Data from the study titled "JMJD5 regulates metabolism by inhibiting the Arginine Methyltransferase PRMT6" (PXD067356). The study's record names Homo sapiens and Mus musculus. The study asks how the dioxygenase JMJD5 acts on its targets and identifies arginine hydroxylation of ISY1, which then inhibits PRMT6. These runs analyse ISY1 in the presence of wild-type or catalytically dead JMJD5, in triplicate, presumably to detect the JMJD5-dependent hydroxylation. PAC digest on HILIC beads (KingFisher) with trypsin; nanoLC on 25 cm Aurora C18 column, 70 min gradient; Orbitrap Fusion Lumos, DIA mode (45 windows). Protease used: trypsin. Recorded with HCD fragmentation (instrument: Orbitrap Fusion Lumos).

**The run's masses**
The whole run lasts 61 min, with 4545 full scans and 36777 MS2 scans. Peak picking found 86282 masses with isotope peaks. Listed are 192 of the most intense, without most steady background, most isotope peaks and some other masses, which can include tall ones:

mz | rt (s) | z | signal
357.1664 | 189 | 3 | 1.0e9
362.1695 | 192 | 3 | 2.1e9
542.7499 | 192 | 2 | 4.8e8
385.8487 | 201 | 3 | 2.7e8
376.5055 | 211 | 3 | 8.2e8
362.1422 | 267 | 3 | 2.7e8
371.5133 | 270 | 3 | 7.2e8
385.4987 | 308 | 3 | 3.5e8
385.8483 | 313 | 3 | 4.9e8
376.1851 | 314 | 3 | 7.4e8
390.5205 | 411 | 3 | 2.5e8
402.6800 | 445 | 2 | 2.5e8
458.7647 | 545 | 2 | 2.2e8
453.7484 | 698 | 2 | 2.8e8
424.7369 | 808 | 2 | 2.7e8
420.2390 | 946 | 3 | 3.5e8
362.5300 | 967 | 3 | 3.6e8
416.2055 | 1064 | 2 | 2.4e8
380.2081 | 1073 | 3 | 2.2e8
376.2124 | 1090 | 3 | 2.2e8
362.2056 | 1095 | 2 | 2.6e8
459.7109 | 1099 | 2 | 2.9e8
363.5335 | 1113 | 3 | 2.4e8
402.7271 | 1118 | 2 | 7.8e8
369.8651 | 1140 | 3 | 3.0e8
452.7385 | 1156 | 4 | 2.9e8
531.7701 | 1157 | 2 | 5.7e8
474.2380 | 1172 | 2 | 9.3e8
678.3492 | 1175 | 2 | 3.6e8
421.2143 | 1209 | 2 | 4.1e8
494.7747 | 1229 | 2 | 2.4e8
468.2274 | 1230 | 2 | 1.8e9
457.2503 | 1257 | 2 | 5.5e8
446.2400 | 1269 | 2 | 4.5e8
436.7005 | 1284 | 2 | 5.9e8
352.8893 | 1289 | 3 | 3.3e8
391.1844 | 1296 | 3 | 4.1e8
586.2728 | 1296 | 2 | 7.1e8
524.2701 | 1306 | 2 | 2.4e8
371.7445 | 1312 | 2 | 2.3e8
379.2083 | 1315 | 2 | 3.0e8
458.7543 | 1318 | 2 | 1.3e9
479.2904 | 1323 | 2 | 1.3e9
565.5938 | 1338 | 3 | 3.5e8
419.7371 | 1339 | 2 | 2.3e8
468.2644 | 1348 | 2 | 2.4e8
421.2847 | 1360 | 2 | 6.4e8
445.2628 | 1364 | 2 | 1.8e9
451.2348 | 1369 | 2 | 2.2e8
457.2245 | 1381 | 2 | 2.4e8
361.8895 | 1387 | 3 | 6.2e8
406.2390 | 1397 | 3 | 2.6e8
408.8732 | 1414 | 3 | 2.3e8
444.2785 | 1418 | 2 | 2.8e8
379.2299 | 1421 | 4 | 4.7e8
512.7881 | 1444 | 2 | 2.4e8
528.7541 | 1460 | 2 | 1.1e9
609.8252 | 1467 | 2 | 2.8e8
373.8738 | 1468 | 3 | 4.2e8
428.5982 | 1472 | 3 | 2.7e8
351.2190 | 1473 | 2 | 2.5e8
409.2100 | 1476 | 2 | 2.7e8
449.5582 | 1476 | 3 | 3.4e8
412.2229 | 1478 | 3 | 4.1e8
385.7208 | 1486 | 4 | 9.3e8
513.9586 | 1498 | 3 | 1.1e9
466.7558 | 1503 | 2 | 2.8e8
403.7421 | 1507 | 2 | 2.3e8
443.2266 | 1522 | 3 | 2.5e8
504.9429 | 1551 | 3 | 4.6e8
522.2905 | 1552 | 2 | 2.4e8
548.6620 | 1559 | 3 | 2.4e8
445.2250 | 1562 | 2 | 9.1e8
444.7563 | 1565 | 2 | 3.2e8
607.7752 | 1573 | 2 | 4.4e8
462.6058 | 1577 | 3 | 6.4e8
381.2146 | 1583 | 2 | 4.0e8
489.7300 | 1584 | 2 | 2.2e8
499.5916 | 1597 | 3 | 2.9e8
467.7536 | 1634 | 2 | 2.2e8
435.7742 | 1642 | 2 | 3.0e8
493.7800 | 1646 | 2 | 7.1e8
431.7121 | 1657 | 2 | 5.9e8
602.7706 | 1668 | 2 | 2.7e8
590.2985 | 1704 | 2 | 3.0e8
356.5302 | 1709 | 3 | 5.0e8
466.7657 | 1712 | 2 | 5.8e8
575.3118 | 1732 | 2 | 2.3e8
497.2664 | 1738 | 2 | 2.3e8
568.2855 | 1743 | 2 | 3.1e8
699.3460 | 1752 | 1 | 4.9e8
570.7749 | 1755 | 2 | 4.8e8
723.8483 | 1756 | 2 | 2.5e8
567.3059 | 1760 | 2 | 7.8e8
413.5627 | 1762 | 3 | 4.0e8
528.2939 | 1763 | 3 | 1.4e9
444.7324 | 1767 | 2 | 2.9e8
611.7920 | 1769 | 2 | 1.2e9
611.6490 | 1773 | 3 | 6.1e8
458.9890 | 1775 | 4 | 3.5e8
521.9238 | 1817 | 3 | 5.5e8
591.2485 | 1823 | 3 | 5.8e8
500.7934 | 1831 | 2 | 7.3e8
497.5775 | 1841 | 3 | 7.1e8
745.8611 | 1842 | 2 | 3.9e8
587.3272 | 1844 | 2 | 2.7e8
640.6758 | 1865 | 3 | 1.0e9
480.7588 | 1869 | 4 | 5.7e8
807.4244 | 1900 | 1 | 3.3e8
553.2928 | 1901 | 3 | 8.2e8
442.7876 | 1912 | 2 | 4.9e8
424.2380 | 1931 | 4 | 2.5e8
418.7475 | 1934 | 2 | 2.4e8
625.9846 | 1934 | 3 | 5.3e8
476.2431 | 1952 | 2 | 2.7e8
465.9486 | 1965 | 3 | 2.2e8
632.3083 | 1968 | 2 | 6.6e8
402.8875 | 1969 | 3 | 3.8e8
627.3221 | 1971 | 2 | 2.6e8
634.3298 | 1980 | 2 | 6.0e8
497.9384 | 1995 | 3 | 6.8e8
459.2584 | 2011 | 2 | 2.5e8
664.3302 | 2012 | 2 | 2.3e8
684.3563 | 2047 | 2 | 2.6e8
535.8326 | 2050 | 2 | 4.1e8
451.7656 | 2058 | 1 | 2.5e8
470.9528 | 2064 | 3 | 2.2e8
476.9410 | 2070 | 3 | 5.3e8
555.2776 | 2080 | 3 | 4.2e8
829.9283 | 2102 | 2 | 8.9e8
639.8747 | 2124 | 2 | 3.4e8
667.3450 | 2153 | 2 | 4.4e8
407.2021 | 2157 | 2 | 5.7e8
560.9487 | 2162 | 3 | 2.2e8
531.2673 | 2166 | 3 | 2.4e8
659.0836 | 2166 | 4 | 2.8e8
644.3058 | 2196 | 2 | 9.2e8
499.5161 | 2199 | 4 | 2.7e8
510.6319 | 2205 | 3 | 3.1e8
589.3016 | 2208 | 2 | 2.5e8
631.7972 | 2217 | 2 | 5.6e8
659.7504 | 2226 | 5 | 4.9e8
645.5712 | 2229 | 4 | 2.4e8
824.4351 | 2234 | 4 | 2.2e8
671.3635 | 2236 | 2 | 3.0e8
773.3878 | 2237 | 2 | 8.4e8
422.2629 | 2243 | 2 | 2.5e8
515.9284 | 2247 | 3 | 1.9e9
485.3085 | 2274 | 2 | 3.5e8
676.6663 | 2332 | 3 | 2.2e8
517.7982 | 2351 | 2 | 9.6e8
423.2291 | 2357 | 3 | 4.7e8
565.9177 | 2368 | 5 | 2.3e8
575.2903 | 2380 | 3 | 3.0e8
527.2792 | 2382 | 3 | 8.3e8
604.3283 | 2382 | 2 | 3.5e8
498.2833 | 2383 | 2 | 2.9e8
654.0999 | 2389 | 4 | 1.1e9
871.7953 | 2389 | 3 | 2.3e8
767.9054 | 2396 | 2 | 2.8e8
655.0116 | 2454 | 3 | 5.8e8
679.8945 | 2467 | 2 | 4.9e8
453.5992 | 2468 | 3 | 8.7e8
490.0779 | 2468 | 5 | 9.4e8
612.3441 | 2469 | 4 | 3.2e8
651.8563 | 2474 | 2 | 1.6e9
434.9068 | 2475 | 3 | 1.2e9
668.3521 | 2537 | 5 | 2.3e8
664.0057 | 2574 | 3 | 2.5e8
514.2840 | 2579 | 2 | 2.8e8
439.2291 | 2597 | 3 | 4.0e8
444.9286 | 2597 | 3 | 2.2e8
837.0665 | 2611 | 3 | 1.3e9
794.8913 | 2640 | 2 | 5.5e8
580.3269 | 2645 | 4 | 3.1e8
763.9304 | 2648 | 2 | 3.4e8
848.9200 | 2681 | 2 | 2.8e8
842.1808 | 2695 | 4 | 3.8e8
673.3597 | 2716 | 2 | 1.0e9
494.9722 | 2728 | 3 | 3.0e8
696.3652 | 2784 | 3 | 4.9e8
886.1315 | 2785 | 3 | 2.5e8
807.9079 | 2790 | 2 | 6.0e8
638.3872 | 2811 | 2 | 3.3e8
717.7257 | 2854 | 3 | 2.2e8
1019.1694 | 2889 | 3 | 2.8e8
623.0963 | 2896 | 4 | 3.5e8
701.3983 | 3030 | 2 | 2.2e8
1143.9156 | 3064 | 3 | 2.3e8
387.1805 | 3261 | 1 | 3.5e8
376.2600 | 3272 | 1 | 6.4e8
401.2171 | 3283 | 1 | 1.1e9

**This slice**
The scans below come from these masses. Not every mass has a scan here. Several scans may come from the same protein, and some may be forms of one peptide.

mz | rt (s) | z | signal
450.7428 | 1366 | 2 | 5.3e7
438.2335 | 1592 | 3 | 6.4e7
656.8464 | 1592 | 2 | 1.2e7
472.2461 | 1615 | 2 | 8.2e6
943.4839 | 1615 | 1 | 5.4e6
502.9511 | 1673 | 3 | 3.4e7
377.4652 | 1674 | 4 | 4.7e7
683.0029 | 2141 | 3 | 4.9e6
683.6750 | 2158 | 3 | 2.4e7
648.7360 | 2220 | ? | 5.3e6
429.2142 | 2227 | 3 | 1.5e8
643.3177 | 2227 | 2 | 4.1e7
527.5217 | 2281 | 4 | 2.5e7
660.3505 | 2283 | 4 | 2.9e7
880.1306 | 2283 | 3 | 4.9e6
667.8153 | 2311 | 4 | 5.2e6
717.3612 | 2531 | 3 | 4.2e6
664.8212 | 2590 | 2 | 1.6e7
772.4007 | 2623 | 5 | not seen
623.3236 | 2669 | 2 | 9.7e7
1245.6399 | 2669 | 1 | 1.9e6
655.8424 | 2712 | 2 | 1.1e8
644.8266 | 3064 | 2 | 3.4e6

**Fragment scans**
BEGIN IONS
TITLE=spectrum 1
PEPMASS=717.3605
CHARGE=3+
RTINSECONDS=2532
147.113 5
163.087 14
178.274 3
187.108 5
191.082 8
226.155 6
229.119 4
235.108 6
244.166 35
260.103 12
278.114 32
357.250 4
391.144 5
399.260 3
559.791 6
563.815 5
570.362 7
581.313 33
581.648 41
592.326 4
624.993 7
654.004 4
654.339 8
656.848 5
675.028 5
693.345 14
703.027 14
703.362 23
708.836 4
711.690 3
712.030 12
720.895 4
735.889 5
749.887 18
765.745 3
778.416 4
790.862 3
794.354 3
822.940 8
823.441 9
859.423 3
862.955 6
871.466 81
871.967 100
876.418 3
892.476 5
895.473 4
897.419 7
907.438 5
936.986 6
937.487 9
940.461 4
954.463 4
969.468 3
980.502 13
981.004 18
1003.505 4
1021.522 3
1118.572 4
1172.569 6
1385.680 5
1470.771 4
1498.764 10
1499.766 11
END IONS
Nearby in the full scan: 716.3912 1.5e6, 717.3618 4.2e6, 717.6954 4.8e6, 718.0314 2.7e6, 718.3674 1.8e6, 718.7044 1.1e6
Top candidate: (carb)-FSMPGFKGEGREVDVNLPK, probability 0.85
Labelled peaks: 147.113 is y(1), 163.087 is a(1), 191.082 is b(1), 226.155 is y(2)-H2O, 244.166 is y(2), 260.103 is b(2)-H2O, 278.114 is b(2), 357.250 is y(3), 391.144 is b(3)-H2O, 563.815 is y(10)++, 570.362 is y(5), 581.313 is y(16)+++, 581.648 is y(16)+++ iso1, 624.993 is y(17)+++, 654.004 is y(18)+++, 654.339 is y(18)+++ iso1, 656.848 is y(12)++, 711.690 is precursor-NH3+++, 720.895 is y(13)++, 790.862 is b(14)++, 822.940 is y(15)++, 823.441 is y(15)++ iso1, 862.955 is y(16)-NH3++, 871.466 is y(16)++, 871.967 is y(16)++ iso1, 897.419 is b(16)++, 936.986 is y(17)++, 937.487 is y(17)++ iso1, 980.502 is y(18)++, 981.004 is y(18)++ iso1

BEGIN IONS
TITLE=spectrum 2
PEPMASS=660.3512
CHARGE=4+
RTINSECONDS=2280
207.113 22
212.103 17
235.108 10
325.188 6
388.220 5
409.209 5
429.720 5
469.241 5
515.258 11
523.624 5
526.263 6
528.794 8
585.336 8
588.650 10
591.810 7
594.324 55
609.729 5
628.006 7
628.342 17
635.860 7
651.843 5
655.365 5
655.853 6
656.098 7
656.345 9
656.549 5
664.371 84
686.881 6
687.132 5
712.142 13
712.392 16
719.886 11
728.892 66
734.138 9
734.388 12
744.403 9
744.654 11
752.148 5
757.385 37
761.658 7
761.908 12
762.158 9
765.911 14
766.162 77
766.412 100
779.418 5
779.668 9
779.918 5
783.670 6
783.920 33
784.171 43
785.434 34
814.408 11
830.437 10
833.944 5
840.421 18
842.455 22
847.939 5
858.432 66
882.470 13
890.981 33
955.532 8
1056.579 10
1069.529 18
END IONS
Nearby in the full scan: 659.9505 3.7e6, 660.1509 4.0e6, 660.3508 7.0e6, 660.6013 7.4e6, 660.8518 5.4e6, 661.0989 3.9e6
Top candidate: GSRVDIETPNLEGTLTGPRLGSPSGK, probability 0.99
Labelled peaks: 212.103 is internal PN, 325.188 is internal PNL, 388.220 is y(4), 429.720 is b(8)++, 469.241 is b(9)-H2O++, 515.258 is b(5), 526.263 is b(10)-H2O++, 528.794 is y(11)++, 585.336 is y(12)++, 591.810 is b(11)++, 594.324 is y(18)+++, 628.006 is y(19)+++, 628.342 is b(6), 635.860 is y(13)++, 655.365 is y(14)-H2O++, 655.853 is precursor-H2O++++, 656.098 is precursor-NH3++++, 656.345 is precursor-NH3++++ iso1, 664.371 is y(14)++, 719.886 is y(15)-H2O++, 728.892 is y(15)++, 757.385 is b(7), 785.434 is y(16)++, 830.437 is a(8), 833.944 is y(17)-NH3++, 840.421 is b(8)-H2O, 842.455 is y(17)++, 858.432 is b(8), 882.470 is y(18)-NH3++, 890.981 is y(18)++, 955.532 is y(10), 1056.579 is y(11), 1069.529 is b(10)

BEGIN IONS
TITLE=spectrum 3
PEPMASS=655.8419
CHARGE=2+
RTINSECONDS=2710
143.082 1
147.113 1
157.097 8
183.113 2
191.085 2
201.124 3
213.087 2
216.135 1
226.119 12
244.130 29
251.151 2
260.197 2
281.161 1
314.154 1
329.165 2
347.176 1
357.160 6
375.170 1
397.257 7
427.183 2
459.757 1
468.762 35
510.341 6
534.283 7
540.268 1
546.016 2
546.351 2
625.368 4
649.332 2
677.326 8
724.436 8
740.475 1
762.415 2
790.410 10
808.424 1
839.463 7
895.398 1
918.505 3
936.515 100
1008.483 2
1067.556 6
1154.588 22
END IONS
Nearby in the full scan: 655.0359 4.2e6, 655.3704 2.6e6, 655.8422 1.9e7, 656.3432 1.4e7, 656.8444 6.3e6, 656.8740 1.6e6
Top candidate: (carb)-ISMPDVDLHLK, probability 0.45; or (carb)-ISMPDVDLHIK, probability 0.45
Leucine and isoleucine cannot be told apart here.
Labelled peaks (first sequence): 147.113 is y(1), 157.097 is b(1), 213.087 is internal PD, 216.135 is a(2), 226.119 is b(2)-H2O, 244.130 is b(2), 251.151 is internal LH, 260.197 is y(2), 347.176 is a(3), 357.160 is b(3)-H2O, 375.170 is b(3), 397.257 is y(3), 427.183 is internal PDVD, 459.757 is y(8)-H2O++, 468.762 is y(8)++, 510.341 is y(4), 534.283 is y(9)++, 540.268 is internal PDVDL, 625.368 is y(5), 677.326 is internal PDVDLH, 724.436 is y(6), 839.463 is y(7), 918.505 is y(8)-H2O, 936.515 is y(8), 1067.556 is y(9), 1154.588 is y(10)

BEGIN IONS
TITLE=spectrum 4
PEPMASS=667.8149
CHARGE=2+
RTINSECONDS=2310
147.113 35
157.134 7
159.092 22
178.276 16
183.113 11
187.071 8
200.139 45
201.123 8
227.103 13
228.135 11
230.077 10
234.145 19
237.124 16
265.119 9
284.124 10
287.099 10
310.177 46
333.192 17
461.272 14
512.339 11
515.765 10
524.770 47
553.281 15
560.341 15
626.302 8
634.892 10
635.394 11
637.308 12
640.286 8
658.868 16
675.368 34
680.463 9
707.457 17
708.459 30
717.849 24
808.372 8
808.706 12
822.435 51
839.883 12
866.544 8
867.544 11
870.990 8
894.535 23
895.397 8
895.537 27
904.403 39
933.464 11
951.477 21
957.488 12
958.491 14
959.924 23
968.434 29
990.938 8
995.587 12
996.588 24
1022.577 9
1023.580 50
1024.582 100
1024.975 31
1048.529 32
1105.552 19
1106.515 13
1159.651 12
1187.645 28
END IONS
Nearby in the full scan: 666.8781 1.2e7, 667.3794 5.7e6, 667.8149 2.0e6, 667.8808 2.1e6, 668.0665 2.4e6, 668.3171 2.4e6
Top candidate: (carb)-GEGPEFDVNLSK, probability 0.80
Labelled peaks: 147.113 is y(1), 230.077 is b(2), 234.145 is y(2), 284.124 is internal EGP, 287.099 is b(3), 461.272 is y(4), 515.765 is y(9)-H2O++, 524.770 is y(9)++, 553.281 is y(10)++, 560.341 is y(5), 675.368 is y(6), 822.435 is y(7), 933.464 is y(8)-H2O, 951.477 is y(8), 1048.529 is y(9), 1105.552 is y(10)

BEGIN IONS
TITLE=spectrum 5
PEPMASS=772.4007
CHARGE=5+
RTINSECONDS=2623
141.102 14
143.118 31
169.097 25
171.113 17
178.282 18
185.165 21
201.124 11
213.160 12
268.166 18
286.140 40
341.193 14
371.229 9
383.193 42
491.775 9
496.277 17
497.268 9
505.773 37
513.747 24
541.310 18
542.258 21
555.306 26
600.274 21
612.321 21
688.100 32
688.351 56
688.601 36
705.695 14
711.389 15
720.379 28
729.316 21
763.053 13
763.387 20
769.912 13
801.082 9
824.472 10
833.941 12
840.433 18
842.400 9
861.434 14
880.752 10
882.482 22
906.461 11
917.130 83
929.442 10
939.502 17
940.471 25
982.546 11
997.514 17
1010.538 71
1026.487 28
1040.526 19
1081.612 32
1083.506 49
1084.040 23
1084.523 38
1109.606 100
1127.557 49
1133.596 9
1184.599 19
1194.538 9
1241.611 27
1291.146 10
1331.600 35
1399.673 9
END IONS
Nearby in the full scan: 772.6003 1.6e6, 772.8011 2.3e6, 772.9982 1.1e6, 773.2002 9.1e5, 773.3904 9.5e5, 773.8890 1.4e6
Top candidate: GLDLGGRGGVQVPAVDISSSLGGRAVEVQGPSLESGDHGK, probability 0.90
Labelled peaks: 141.102 is internal PA-CO, 143.118 is a(2), 169.097 is internal PA, 171.113 is b(2), 201.124 is internal IS, 268.166 is internal VPA, 286.140 is b(3), 341.193 is y(3), 383.193 is internal PAVD, 496.277 is internal PAVDI, 505.773 is b(11)++, 513.747 is y(10)++, 542.258 is y(11)++, 555.306 is b(12)++, 600.274 is y(6), 729.316 is y(7), 842.400 is y(8), 882.482 is b(10), 917.130 is y(28)+++, 940.471 is y(19)++, 982.546 is a(11), 1010.538 is b(11), 1026.487 is y(10), 1040.526 is y(21)++, 1081.612 is a(12), 1083.506 is y(11), 1084.040 is y(22)++, 1109.606 is b(12), 1127.557 is y(23)++, 1194.538 is y(12)-NH3, 1241.611 is y(25)++, 1291.146 is y(26)++

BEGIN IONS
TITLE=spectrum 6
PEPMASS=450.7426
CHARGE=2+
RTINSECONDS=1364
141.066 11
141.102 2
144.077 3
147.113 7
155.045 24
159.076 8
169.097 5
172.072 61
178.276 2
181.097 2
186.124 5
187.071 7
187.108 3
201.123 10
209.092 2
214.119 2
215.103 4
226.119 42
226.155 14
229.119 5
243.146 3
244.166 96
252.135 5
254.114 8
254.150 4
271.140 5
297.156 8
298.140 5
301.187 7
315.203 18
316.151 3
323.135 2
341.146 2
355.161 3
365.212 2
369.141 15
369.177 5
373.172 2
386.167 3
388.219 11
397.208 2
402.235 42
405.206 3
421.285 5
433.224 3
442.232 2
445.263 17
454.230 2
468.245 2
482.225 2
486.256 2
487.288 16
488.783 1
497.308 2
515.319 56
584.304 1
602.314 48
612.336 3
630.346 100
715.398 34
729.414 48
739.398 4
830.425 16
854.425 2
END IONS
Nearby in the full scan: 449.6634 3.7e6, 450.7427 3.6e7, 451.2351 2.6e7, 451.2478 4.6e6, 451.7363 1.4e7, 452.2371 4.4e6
Top candidate: GNVDISAPK, probability 0.99
Labelled peaks: 141.066 is internal SA-H2O, 141.102 is internal AP-CO, 144.077 is a(2), 147.113 is y(1), 155.045 is b(2)-NH3, 159.076 is internal SA, 169.097 is internal AP, 172.072 is b(2), 186.124 is internal NV-CO, 187.108 is internal VD-CO, 201.123 is internal IS, 214.119 is internal NV, 215.103 is internal VD, 226.155 is y(2)-H2O, 229.119 is internal DI, 243.146 is a(3), 244.166 is y(2), 254.114 is b(3)-NH3, 271.140 is b(3), 298.140 is internal DIS-H2O, 315.203 is y(3), 316.151 is internal DIS, 365.212 is y(7)++, 369.141 is b(4)-NH3, 386.167 is b(4), 402.235 is y(4), 442.232 is precursor-NH3++, 482.225 is b(5)-NH3, 497.308 is y(5)-H2O, 515.319 is y(5), 612.336 is y(6)-H2O, 630.346 is y(6), 729.414 is y(7)

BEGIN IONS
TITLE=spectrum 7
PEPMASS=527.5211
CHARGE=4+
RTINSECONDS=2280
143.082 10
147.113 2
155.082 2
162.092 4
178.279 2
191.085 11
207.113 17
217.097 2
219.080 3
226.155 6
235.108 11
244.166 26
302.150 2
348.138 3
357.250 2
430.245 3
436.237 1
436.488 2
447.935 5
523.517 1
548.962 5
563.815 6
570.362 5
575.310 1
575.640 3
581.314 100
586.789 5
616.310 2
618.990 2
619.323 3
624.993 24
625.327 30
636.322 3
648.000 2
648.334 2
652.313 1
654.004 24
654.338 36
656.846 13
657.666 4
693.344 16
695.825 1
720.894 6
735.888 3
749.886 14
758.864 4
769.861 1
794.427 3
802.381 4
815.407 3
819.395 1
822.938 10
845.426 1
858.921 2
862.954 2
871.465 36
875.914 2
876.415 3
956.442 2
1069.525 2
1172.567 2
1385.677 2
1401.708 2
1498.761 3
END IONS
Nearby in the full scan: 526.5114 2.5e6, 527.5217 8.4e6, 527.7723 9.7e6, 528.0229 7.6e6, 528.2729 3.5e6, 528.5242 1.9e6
Relative to scan 1, this peptide measures about 43.00 Da lighter. Shared peaks include scan 1's y(10)++, y(12)++, y(13)++, y(15)++, y(16)++, y(16)+++, y(17)+++ and y(18)+++. Moved by the same mass, divided by the ion's charge: that scan's b(2) to 235.108, b(16)++ to 875.914.
Top candidate: FSMPGFKGEGREVDVNLPK, probability 0.99
Labelled peaks: 147.113 is y(1), 155.082 is internal PG, 191.085 is internal SM-CO, 207.113 is a(2), 217.097 is b(2)-H2O, 219.080 is internal SM, 226.155 is y(2)-H2O, 235.108 is b(2), 244.166 is y(2), 302.150 is internal PGF, 348.138 is b(3)-H2O, 357.250 is y(3), 430.245 is internal PGFK, 436.237 is y(16)++++, 436.488 is y(16)++++ iso1, 548.962 is y(15)+++, 563.815 is y(10)++, 570.362 is y(5), 581.314 is y(16)+++, 616.310 is internal PGFKGE, 624.993 is y(17)+++, 625.327 is y(17)+++ iso1, 648.334 is y(12)-NH3++, 654.004 is y(18)+++, 654.338 is y(18)+++ iso1, 656.846 is y(12)++, 720.894 is y(13)++, 794.427 is y(14)++, 822.938 is y(15)++, 862.954 is y(16)-NH3++, 871.465 is y(16)++, 875.914 is b(16)++, 876.415 is b(16)++ iso1

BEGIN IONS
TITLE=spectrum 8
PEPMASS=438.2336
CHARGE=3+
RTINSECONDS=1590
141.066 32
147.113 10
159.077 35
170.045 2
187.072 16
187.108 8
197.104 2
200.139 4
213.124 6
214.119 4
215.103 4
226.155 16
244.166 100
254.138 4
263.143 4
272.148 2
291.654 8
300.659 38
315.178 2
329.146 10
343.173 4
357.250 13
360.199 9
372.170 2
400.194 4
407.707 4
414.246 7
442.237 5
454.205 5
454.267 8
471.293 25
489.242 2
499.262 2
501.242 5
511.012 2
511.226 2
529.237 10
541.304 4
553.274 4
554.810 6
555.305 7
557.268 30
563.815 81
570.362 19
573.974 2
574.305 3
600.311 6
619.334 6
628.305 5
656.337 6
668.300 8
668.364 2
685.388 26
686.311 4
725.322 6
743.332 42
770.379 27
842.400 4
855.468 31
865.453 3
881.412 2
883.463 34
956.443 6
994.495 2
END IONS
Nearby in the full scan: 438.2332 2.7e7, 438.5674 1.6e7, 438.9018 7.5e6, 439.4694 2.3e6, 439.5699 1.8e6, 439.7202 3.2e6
Against scan 7, the neutral mass is about 794.38 Da lighter. The peaks in common include that scan's y(1), y(2), y(3), y(5) and y(10)++.
Top candidate: GEGREVDVNLPK, probability 0.99
Labelled peaks: 147.113 is y(1), 159.077 is a(2), 187.072 is b(2), 187.108 is internal VD-CO, 214.119 is internal VN, 215.103 is internal VD, 226.155 is y(2)-H2O, 244.166 is y(2), 329.146 is internal DVN, 343.173 is internal EGR, 357.250 is y(3), 372.170 is b(7)++, 400.194 is b(4), 454.267 is y(4)-NH3, 471.293 is y(4), 501.242 is a(5), 511.226 is b(5)-H2O, 529.237 is b(5), 554.810 is y(10)-H2O++, 555.305 is y(10)-NH3++, 563.815 is y(10)++, 570.362 is y(5), 600.311 is a(6), 619.334 is y(11)-H2O++, 628.305 is b(6), 668.364 is y(6)-NH3, 685.388 is y(6), 725.322 is b(7)-H2O, 743.332 is b(7), 842.400 is b(8), 956.443 is b(9)

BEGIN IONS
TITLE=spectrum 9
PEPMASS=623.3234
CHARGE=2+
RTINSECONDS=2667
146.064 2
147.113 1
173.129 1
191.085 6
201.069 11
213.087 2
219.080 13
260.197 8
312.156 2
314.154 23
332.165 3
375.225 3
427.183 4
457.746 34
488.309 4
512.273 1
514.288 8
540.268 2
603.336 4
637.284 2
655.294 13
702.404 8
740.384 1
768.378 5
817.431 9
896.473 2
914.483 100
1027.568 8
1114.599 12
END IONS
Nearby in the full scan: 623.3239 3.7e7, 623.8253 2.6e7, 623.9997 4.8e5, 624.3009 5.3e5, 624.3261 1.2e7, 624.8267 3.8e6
Top candidate: MSLPDVDLDLK, probability 0.99
Labelled peaks: 147.113 is y(1), 191.085 is a(2), 201.069 is b(2)-H2O, 213.087 is internal PD, 219.080 is b(2), 260.197 is y(2), 312.156 is internal PDV, 314.154 is b(3)-H2O, 332.165 is b(3), 375.225 is y(3), 427.183 is internal PDVD, 457.746 is y(8)++, 488.309 is y(4), 514.288 is y(9)++, 540.268 is internal PDVDL, 603.336 is y(5), 655.294 is internal PDVDLD, 702.404 is y(6), 817.431 is y(7), 896.473 is y(8)-H2O, 914.483 is y(8), 1027.568 is y(9), 1114.599 is y(10)

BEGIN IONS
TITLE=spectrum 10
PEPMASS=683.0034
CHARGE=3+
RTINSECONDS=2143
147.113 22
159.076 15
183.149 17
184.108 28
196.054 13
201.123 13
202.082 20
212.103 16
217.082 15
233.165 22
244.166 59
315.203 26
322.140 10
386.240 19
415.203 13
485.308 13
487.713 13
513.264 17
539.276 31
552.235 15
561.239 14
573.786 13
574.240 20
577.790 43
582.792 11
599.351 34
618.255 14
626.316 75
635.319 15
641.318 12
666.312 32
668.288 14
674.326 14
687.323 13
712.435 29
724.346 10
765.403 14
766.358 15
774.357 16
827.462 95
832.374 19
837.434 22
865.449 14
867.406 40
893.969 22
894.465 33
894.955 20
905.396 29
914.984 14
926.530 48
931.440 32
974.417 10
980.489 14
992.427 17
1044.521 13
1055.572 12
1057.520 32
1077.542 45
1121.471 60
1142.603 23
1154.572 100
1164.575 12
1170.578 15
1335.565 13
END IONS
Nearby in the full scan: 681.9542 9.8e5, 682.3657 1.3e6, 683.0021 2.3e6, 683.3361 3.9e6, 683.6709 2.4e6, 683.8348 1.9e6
Top candidate: TGTC(cam)RIS(-h2o)M(ox)SEVDLNVAAPK, probability 0.45; or TGT(-h2o)C(cam)RISM(ox)SEVDLNVAAPK, probability 0.35
The fragments leave the site open.
Labelled peaks (first sequence): 147.113 is y(1), 159.076 is b(2), 244.166 is y(2), 315.203 is y(3), 386.240 is y(4), 485.308 is y(5), 487.713 is b(9)-H2O++, 552.235 is b(10)-H2O++, 561.239 is b(10)++, 599.351 is y(6), 668.288 is b(12)++, 712.435 is y(7), 827.462 is y(8), 905.396 is b(8), 926.530 is y(9), 974.417 is b(9)-H2O, 992.427 is b(9), 1055.572 is y(10), 1121.471 is b(10), 1142.603 is y(11), 1335.565 is b(12)

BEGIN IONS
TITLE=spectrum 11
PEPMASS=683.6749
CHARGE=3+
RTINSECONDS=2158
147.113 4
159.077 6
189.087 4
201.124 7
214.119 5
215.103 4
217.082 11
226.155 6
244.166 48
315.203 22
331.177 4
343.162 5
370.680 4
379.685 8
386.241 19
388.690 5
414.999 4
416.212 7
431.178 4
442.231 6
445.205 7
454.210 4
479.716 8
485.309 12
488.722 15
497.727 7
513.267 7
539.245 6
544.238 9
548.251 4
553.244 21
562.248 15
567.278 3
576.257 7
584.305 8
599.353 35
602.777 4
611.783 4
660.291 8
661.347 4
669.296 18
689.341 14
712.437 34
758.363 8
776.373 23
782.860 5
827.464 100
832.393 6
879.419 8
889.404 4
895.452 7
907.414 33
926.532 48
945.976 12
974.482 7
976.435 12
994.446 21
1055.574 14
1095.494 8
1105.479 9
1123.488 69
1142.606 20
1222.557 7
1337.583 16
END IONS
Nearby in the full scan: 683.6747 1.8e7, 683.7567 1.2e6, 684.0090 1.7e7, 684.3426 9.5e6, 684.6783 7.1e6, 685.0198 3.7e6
Top candidate: TGTC(cam)RISMSEVDLNVAAPK, probability 0.99
Labelled peaks: 147.113 is y(1), 159.077 is b(2), 189.087 is internal SE-CO, 201.124 is internal IS, 214.119 is internal NV, 215.103 is internal VD, 217.082 is internal SE, 226.155 is y(2)-H2O, 244.166 is y(2), 315.203 is y(3), 343.162 is internal DLN, 379.685 is b(7)-H2O++, 386.241 is y(4), 388.690 is b(7)++, 431.178 is internal SEVD, 442.231 is internal VDLN, 445.205 is b(8)-H2O++, 454.210 is b(8)++, 485.309 is y(5), 488.722 is b(9)-H2O++, 497.727 is b(9)++, 553.244 is b(10)-H2O++, 562.248 is b(10)++, 576.257 is b(5), 599.353 is y(6), 602.777 is b(11)-H2O++, 611.783 is b(11)++, 660.291 is b(12)-H2O++, 661.347 is a(6), 669.296 is b(12)++, 689.341 is b(6), 712.437 is y(7), 758.363 is b(7)-H2O, 776.373 is b(7), 782.860 is b(14)++, 827.464 is y(8), 832.393 is b(15)++, 879.419 is a(8), 889.404 is b(8)-H2O, 895.452 is y(16)++, 907.414 is b(8), 926.532 is y(9), 945.976 is y(17)++, 974.482 is y(18)++, 976.435 is b(9)-H2O, 994.446 is b(9), 1055.574 is y(10), 1095.494 is a(10), 1105.479 is b(10)-H2O, 1123.488 is b(10), 1142.606 is y(11), 1222.557 is b(11), 1337.583 is b(12)

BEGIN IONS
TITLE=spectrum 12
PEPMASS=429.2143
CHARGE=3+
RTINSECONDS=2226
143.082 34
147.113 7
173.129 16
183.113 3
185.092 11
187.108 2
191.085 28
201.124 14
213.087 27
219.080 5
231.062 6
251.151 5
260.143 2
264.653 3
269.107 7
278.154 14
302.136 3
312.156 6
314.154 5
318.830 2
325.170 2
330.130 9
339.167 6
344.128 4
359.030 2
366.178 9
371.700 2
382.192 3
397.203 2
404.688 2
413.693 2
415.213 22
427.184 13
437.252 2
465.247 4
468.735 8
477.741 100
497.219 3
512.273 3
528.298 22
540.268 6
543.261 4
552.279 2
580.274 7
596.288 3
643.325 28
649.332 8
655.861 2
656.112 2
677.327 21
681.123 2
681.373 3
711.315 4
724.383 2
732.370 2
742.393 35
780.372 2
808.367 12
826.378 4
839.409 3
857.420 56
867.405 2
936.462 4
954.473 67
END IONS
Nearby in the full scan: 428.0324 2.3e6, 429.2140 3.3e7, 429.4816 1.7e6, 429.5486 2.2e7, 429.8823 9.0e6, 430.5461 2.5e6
Top candidate: ISMPDVDLHMK, probability 0.99
Labelled peaks: 147.113 is y(1), 173.129 is a(2), 183.113 is b(2)-H2O, 185.092 is internal PD-CO, 191.085 is internal SM-CO, 201.124 is b(2), 213.087 is internal PD, 219.080 is internal SM, 251.151 is internal LH, 260.143 is y(2)-H2O, 264.653 is y(4)++, 269.107 is internal HM, 278.154 is y(2), 312.156 is internal PDV, 314.154 is b(3)-H2O, 318.830 is y(8)+++, 330.130 is internal DVD, 344.128 is internal MPD, 366.178 is internal DLH, 371.700 is y(6)++, 382.192 is internal LHM, 397.203 is y(3)-H2O, 415.213 is y(3), 427.184 is internal PDVD, 465.247 is internal VDLH, 468.735 is y(8)-H2O++, 477.741 is y(8)++, 497.219 is internal DLHM, 528.298 is y(4), 540.268 is internal PDVDL, 543.261 is y(9)++, 677.327 is internal PDVDLH, 724.383 is y(6)-H2O, 742.393 is y(6), 839.409 is y(7)-H2O, 857.420 is y(7), 936.462 is y(8)-H2O, 954.473 is y(8)

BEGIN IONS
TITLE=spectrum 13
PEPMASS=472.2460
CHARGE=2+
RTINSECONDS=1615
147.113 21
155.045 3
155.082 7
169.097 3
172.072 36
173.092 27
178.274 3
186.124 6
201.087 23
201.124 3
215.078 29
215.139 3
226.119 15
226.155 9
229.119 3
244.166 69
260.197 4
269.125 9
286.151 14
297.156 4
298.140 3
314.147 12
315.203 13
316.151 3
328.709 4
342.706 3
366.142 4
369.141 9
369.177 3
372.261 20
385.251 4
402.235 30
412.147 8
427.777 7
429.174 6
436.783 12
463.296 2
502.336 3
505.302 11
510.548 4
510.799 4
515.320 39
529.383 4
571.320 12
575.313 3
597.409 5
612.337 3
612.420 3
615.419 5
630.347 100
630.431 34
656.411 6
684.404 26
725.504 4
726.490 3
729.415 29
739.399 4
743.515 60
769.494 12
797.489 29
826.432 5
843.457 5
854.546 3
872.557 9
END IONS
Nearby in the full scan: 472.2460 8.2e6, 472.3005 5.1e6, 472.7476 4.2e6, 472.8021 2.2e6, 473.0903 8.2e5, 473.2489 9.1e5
Compared with scan 6, the neutral mass is about 43.01 Da heavier. Shared peaks include scan 6's y(1), y(2), y(3), y(4), y(5), y(6) and y(7). Moved by the same mass: scan 6's b(2) to 215.078, b(3) to 314.147, b(4) to 429.174.
Top candidate: (carb)-GNVDISAPK, probability 0.90
Labelled peaks: 147.113 is y(1), 169.097 is internal AP, 201.124 is internal IS, 215.078 is b(2), 226.155 is y(2)-H2O, 229.119 is internal DI, 244.166 is y(2), 286.151 is a(3), 298.140 is internal DIS-H2O, 314.147 is b(3), 315.203 is y(3), 316.151 is internal DIS, 402.235 is y(4), 412.147 is b(4)-NH3, 429.174 is b(4), 515.320 is y(5), 612.337 is y(6)-H2O, 630.347 is y(6), 729.415 is y(7), 826.432 is y(8)-NH3, 843.457 is y(8)

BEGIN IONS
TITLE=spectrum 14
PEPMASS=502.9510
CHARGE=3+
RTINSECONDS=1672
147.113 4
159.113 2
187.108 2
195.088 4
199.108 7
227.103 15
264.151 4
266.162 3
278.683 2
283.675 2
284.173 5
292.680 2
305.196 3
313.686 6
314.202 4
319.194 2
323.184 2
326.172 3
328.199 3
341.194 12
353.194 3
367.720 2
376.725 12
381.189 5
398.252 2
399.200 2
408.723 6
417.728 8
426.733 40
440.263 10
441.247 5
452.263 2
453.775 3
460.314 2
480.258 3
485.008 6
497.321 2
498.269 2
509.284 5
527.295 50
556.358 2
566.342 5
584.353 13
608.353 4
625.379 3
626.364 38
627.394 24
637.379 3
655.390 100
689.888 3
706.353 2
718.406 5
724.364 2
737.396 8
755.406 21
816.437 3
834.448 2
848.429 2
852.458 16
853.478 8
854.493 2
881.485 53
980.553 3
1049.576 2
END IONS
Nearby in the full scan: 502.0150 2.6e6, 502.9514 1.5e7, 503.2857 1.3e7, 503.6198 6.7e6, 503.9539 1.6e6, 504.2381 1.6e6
Top candidate: AGLRVSAPEVSVGHK, probability 0.99
Labelled peaks: 147.113 is y(1), 159.113 is internal VS-CO, 187.108 is internal VS, 195.088 is internal GH, 199.108 is internal PE-CO, 227.103 is internal PE, 264.151 is y(5)++, 266.162 is y(2)-H2O, 283.675 is b(6)-H2O++, 284.173 is y(2), 292.680 is b(6)++, 313.686 is y(6)++, 319.194 is b(7)-H2O++, 323.184 is y(3)-H2O, 326.172 is internal PEV, 328.199 is b(7)++, 341.194 is y(3), 367.720 is b(8)-H2O++, 376.725 is b(8)++, 381.189 is internal SVGH, 398.252 is b(4), 417.728 is y(8)-H2O++, 426.733 is y(8)++, 440.263 is y(4), 441.247 is b(9)++, 497.321 is b(5), 509.284 is y(5)-H2O, 527.295 is y(5), 556.358 is a(6), 566.342 is b(6)-H2O, 584.353 is b(6), 608.353 is y(6)-H2O, 626.364 is y(6), 627.394 is a(7), 637.379 is b(7)-H2O, 655.390 is b(7), 718.406 is y(14)++, 737.396 is y(7)-H2O, 755.406 is y(7), 834.448 is y(8)-H2O, 852.458 is y(8), 881.485 is b(9), 980.553 is b(10), 1049.576 is b(11)-H2O

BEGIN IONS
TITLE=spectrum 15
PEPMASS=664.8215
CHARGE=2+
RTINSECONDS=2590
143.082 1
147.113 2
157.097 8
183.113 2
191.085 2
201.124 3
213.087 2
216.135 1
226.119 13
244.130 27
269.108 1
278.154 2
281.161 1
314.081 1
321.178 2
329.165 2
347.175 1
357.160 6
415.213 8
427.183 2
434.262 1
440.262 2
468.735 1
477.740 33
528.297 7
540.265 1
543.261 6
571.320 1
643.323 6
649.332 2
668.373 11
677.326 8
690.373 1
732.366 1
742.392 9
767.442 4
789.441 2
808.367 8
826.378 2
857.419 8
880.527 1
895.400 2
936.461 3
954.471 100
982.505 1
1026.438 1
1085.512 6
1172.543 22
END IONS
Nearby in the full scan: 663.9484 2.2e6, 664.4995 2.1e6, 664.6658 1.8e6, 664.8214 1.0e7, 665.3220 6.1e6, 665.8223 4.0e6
Compared with scan 12, the neutral mass is about 43.01 Da heavier. The peaks in common include that scan's y(2), y(3), y(4), y(6), y(7), y(8), y(8)++ and y(9)++. Shifted by that mass: that scan's b(2) to 244.130.
Top candidate: (carb)-ISMPDVDLHMK, probability 0.85
Labelled peaks: 147.113 is y(1), 157.097 is b(1), 213.087 is internal PD, 216.135 is a(2), 226.119 is b(2)-H2O, 244.130 is b(2), 269.108 is internal HM, 278.154 is y(2), 347.175 is a(3), 357.160 is b(3)-H2O, 415.213 is y(3), 427.183 is internal PDVD, 468.735 is y(8)-H2O++, 477.740 is y(8)++, 528.297 is y(4), 540.265 is internal PDVDL, 543.261 is y(9)++, 643.323 is y(5), 677.326 is internal PDVDLH, 742.392 is y(6), 857.419 is y(7), 936.461 is y(8)-H2O, 954.471 is y(8), 1085.512 is y(9), 1172.543 is y(10)

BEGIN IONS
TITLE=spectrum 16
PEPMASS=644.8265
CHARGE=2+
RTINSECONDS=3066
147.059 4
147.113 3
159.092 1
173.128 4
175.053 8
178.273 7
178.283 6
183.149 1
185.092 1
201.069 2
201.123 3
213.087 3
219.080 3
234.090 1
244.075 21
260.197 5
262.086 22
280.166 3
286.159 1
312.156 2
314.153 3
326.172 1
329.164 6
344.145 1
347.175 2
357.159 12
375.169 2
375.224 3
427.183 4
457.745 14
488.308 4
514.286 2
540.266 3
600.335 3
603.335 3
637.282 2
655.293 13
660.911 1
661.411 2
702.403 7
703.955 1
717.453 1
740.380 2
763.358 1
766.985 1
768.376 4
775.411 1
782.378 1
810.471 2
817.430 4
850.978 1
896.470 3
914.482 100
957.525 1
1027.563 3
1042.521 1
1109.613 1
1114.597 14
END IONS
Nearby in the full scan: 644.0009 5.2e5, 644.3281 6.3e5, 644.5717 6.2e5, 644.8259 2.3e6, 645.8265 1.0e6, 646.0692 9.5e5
Compared with scan 9, the neutral mass is about 43.01 Da heavier. The peaks in common include scan 9's y(5), y(6), y(7), y(8), y(8)++, y(9), y(9)++ and y(10). Moved by the same mass: scan 9's b(2) to 262.086, b(3) to 375.169.
Top candidate: (carb)-MSLPDVDLDLK, probability 0.85
Labelled peaks: 147.059 is a(1), 147.113 is y(1), 173.128 is internal SL-CO, 175.053 is b(1), 185.092 is internal PD-CO, 201.123 is internal SL, 213.087 is internal PD, 234.090 is a(2), 244.075 is b(2)-H2O, 260.197 is y(2), 262.086 is b(2), 312.156 is internal PDV, 326.172 is internal LPD, 344.145 is internal DLD, 347.175 is a(3), 357.159 is b(3)-H2O, 375.169 is b(3), 375.224 is y(3), 427.183 is internal PDVD, 457.745 is y(8)++, 488.308 is y(4), 514.286 is y(9)++, 540.266 is internal PDVDL, 603.335 is y(5), 655.293 is internal PDVDLD, 702.403 is y(6), 817.430 is y(7), 896.470 is y(8)-H2O, 914.482 is y(8), 1027.563 is y(9), 1114.597 is y(10)

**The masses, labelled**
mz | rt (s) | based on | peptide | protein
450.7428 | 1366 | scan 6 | GNVDISAPK | AHNAK
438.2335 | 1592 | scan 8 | GEGREVDVNLPK | AHNAK
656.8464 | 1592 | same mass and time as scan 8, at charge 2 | GEGREVDVNLPK | AHNAK
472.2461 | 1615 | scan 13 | (carb)-GNVDISAPK | AHNAK
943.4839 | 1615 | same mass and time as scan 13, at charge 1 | (carb)-GNVDISAPK | AHNAK
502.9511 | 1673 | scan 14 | AGLRVSAPEVSVGHK | AHNAK
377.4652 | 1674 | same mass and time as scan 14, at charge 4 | AGLRVSAPEVSVGHK | AHNAK
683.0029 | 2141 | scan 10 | TGTC(cam)RIS(-h2o)M(ox)SEVDLNVAAPK (site uncertain) | AHNAK
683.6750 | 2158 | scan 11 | TGTC(cam)RISMSEVDLNVAAPK | AHNAK
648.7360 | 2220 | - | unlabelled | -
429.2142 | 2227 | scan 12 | ISMPDVDLHMK | AHNAK
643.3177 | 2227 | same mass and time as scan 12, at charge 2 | ISMPDVDLHMK | AHNAK
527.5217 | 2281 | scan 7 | FSMPGFKGEGREVDVNLPK | AHNAK
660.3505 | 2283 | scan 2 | GSRVDIETPNLEGTLTGPRLGSPSGK | AHNAK
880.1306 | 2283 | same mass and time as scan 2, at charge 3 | GSRVDIETPNLEGTLTGPRLGSPSGK | AHNAK
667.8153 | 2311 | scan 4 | (carb)-GEGPEFDVNLSK (uncertain) | AHNAK, if the peptide is right
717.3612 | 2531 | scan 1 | (carb)-FSMPGFKGEGREVDVNLPK | AHNAK
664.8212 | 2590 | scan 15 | (carb)-ISMPDVDLHMK | AHNAK
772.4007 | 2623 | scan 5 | GLDLGGRGGVQVPAVDISSSLGGRAVEVQGPSLESGDHGK | AHNAK
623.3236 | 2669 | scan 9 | MSLPDVDLDLK | AHNAK
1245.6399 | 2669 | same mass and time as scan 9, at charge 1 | MSLPDVDLDLK | AHNAK
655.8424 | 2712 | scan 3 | (carb)-ISMPDVDLHLK (I or L uncertain) | AHNAK
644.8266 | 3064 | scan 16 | (carb)-MSLPDVDLDLK | AHNAK

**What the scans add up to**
- Scans 1, 2, 3, 5, 6, 7, 8, 9, 10, 11, 12, 13, 14, 15 and 16: 10 peptides of Neuroblast differentiation-associated protein AHNAK (AHNAK, Q09666). These scans cover residues 264-303, 327-341, 538-582, 818-828, 946-956, 1067-1077, 1083-1091 and 1262-1280 of its 5890 residues. Scan 4 may belong here too.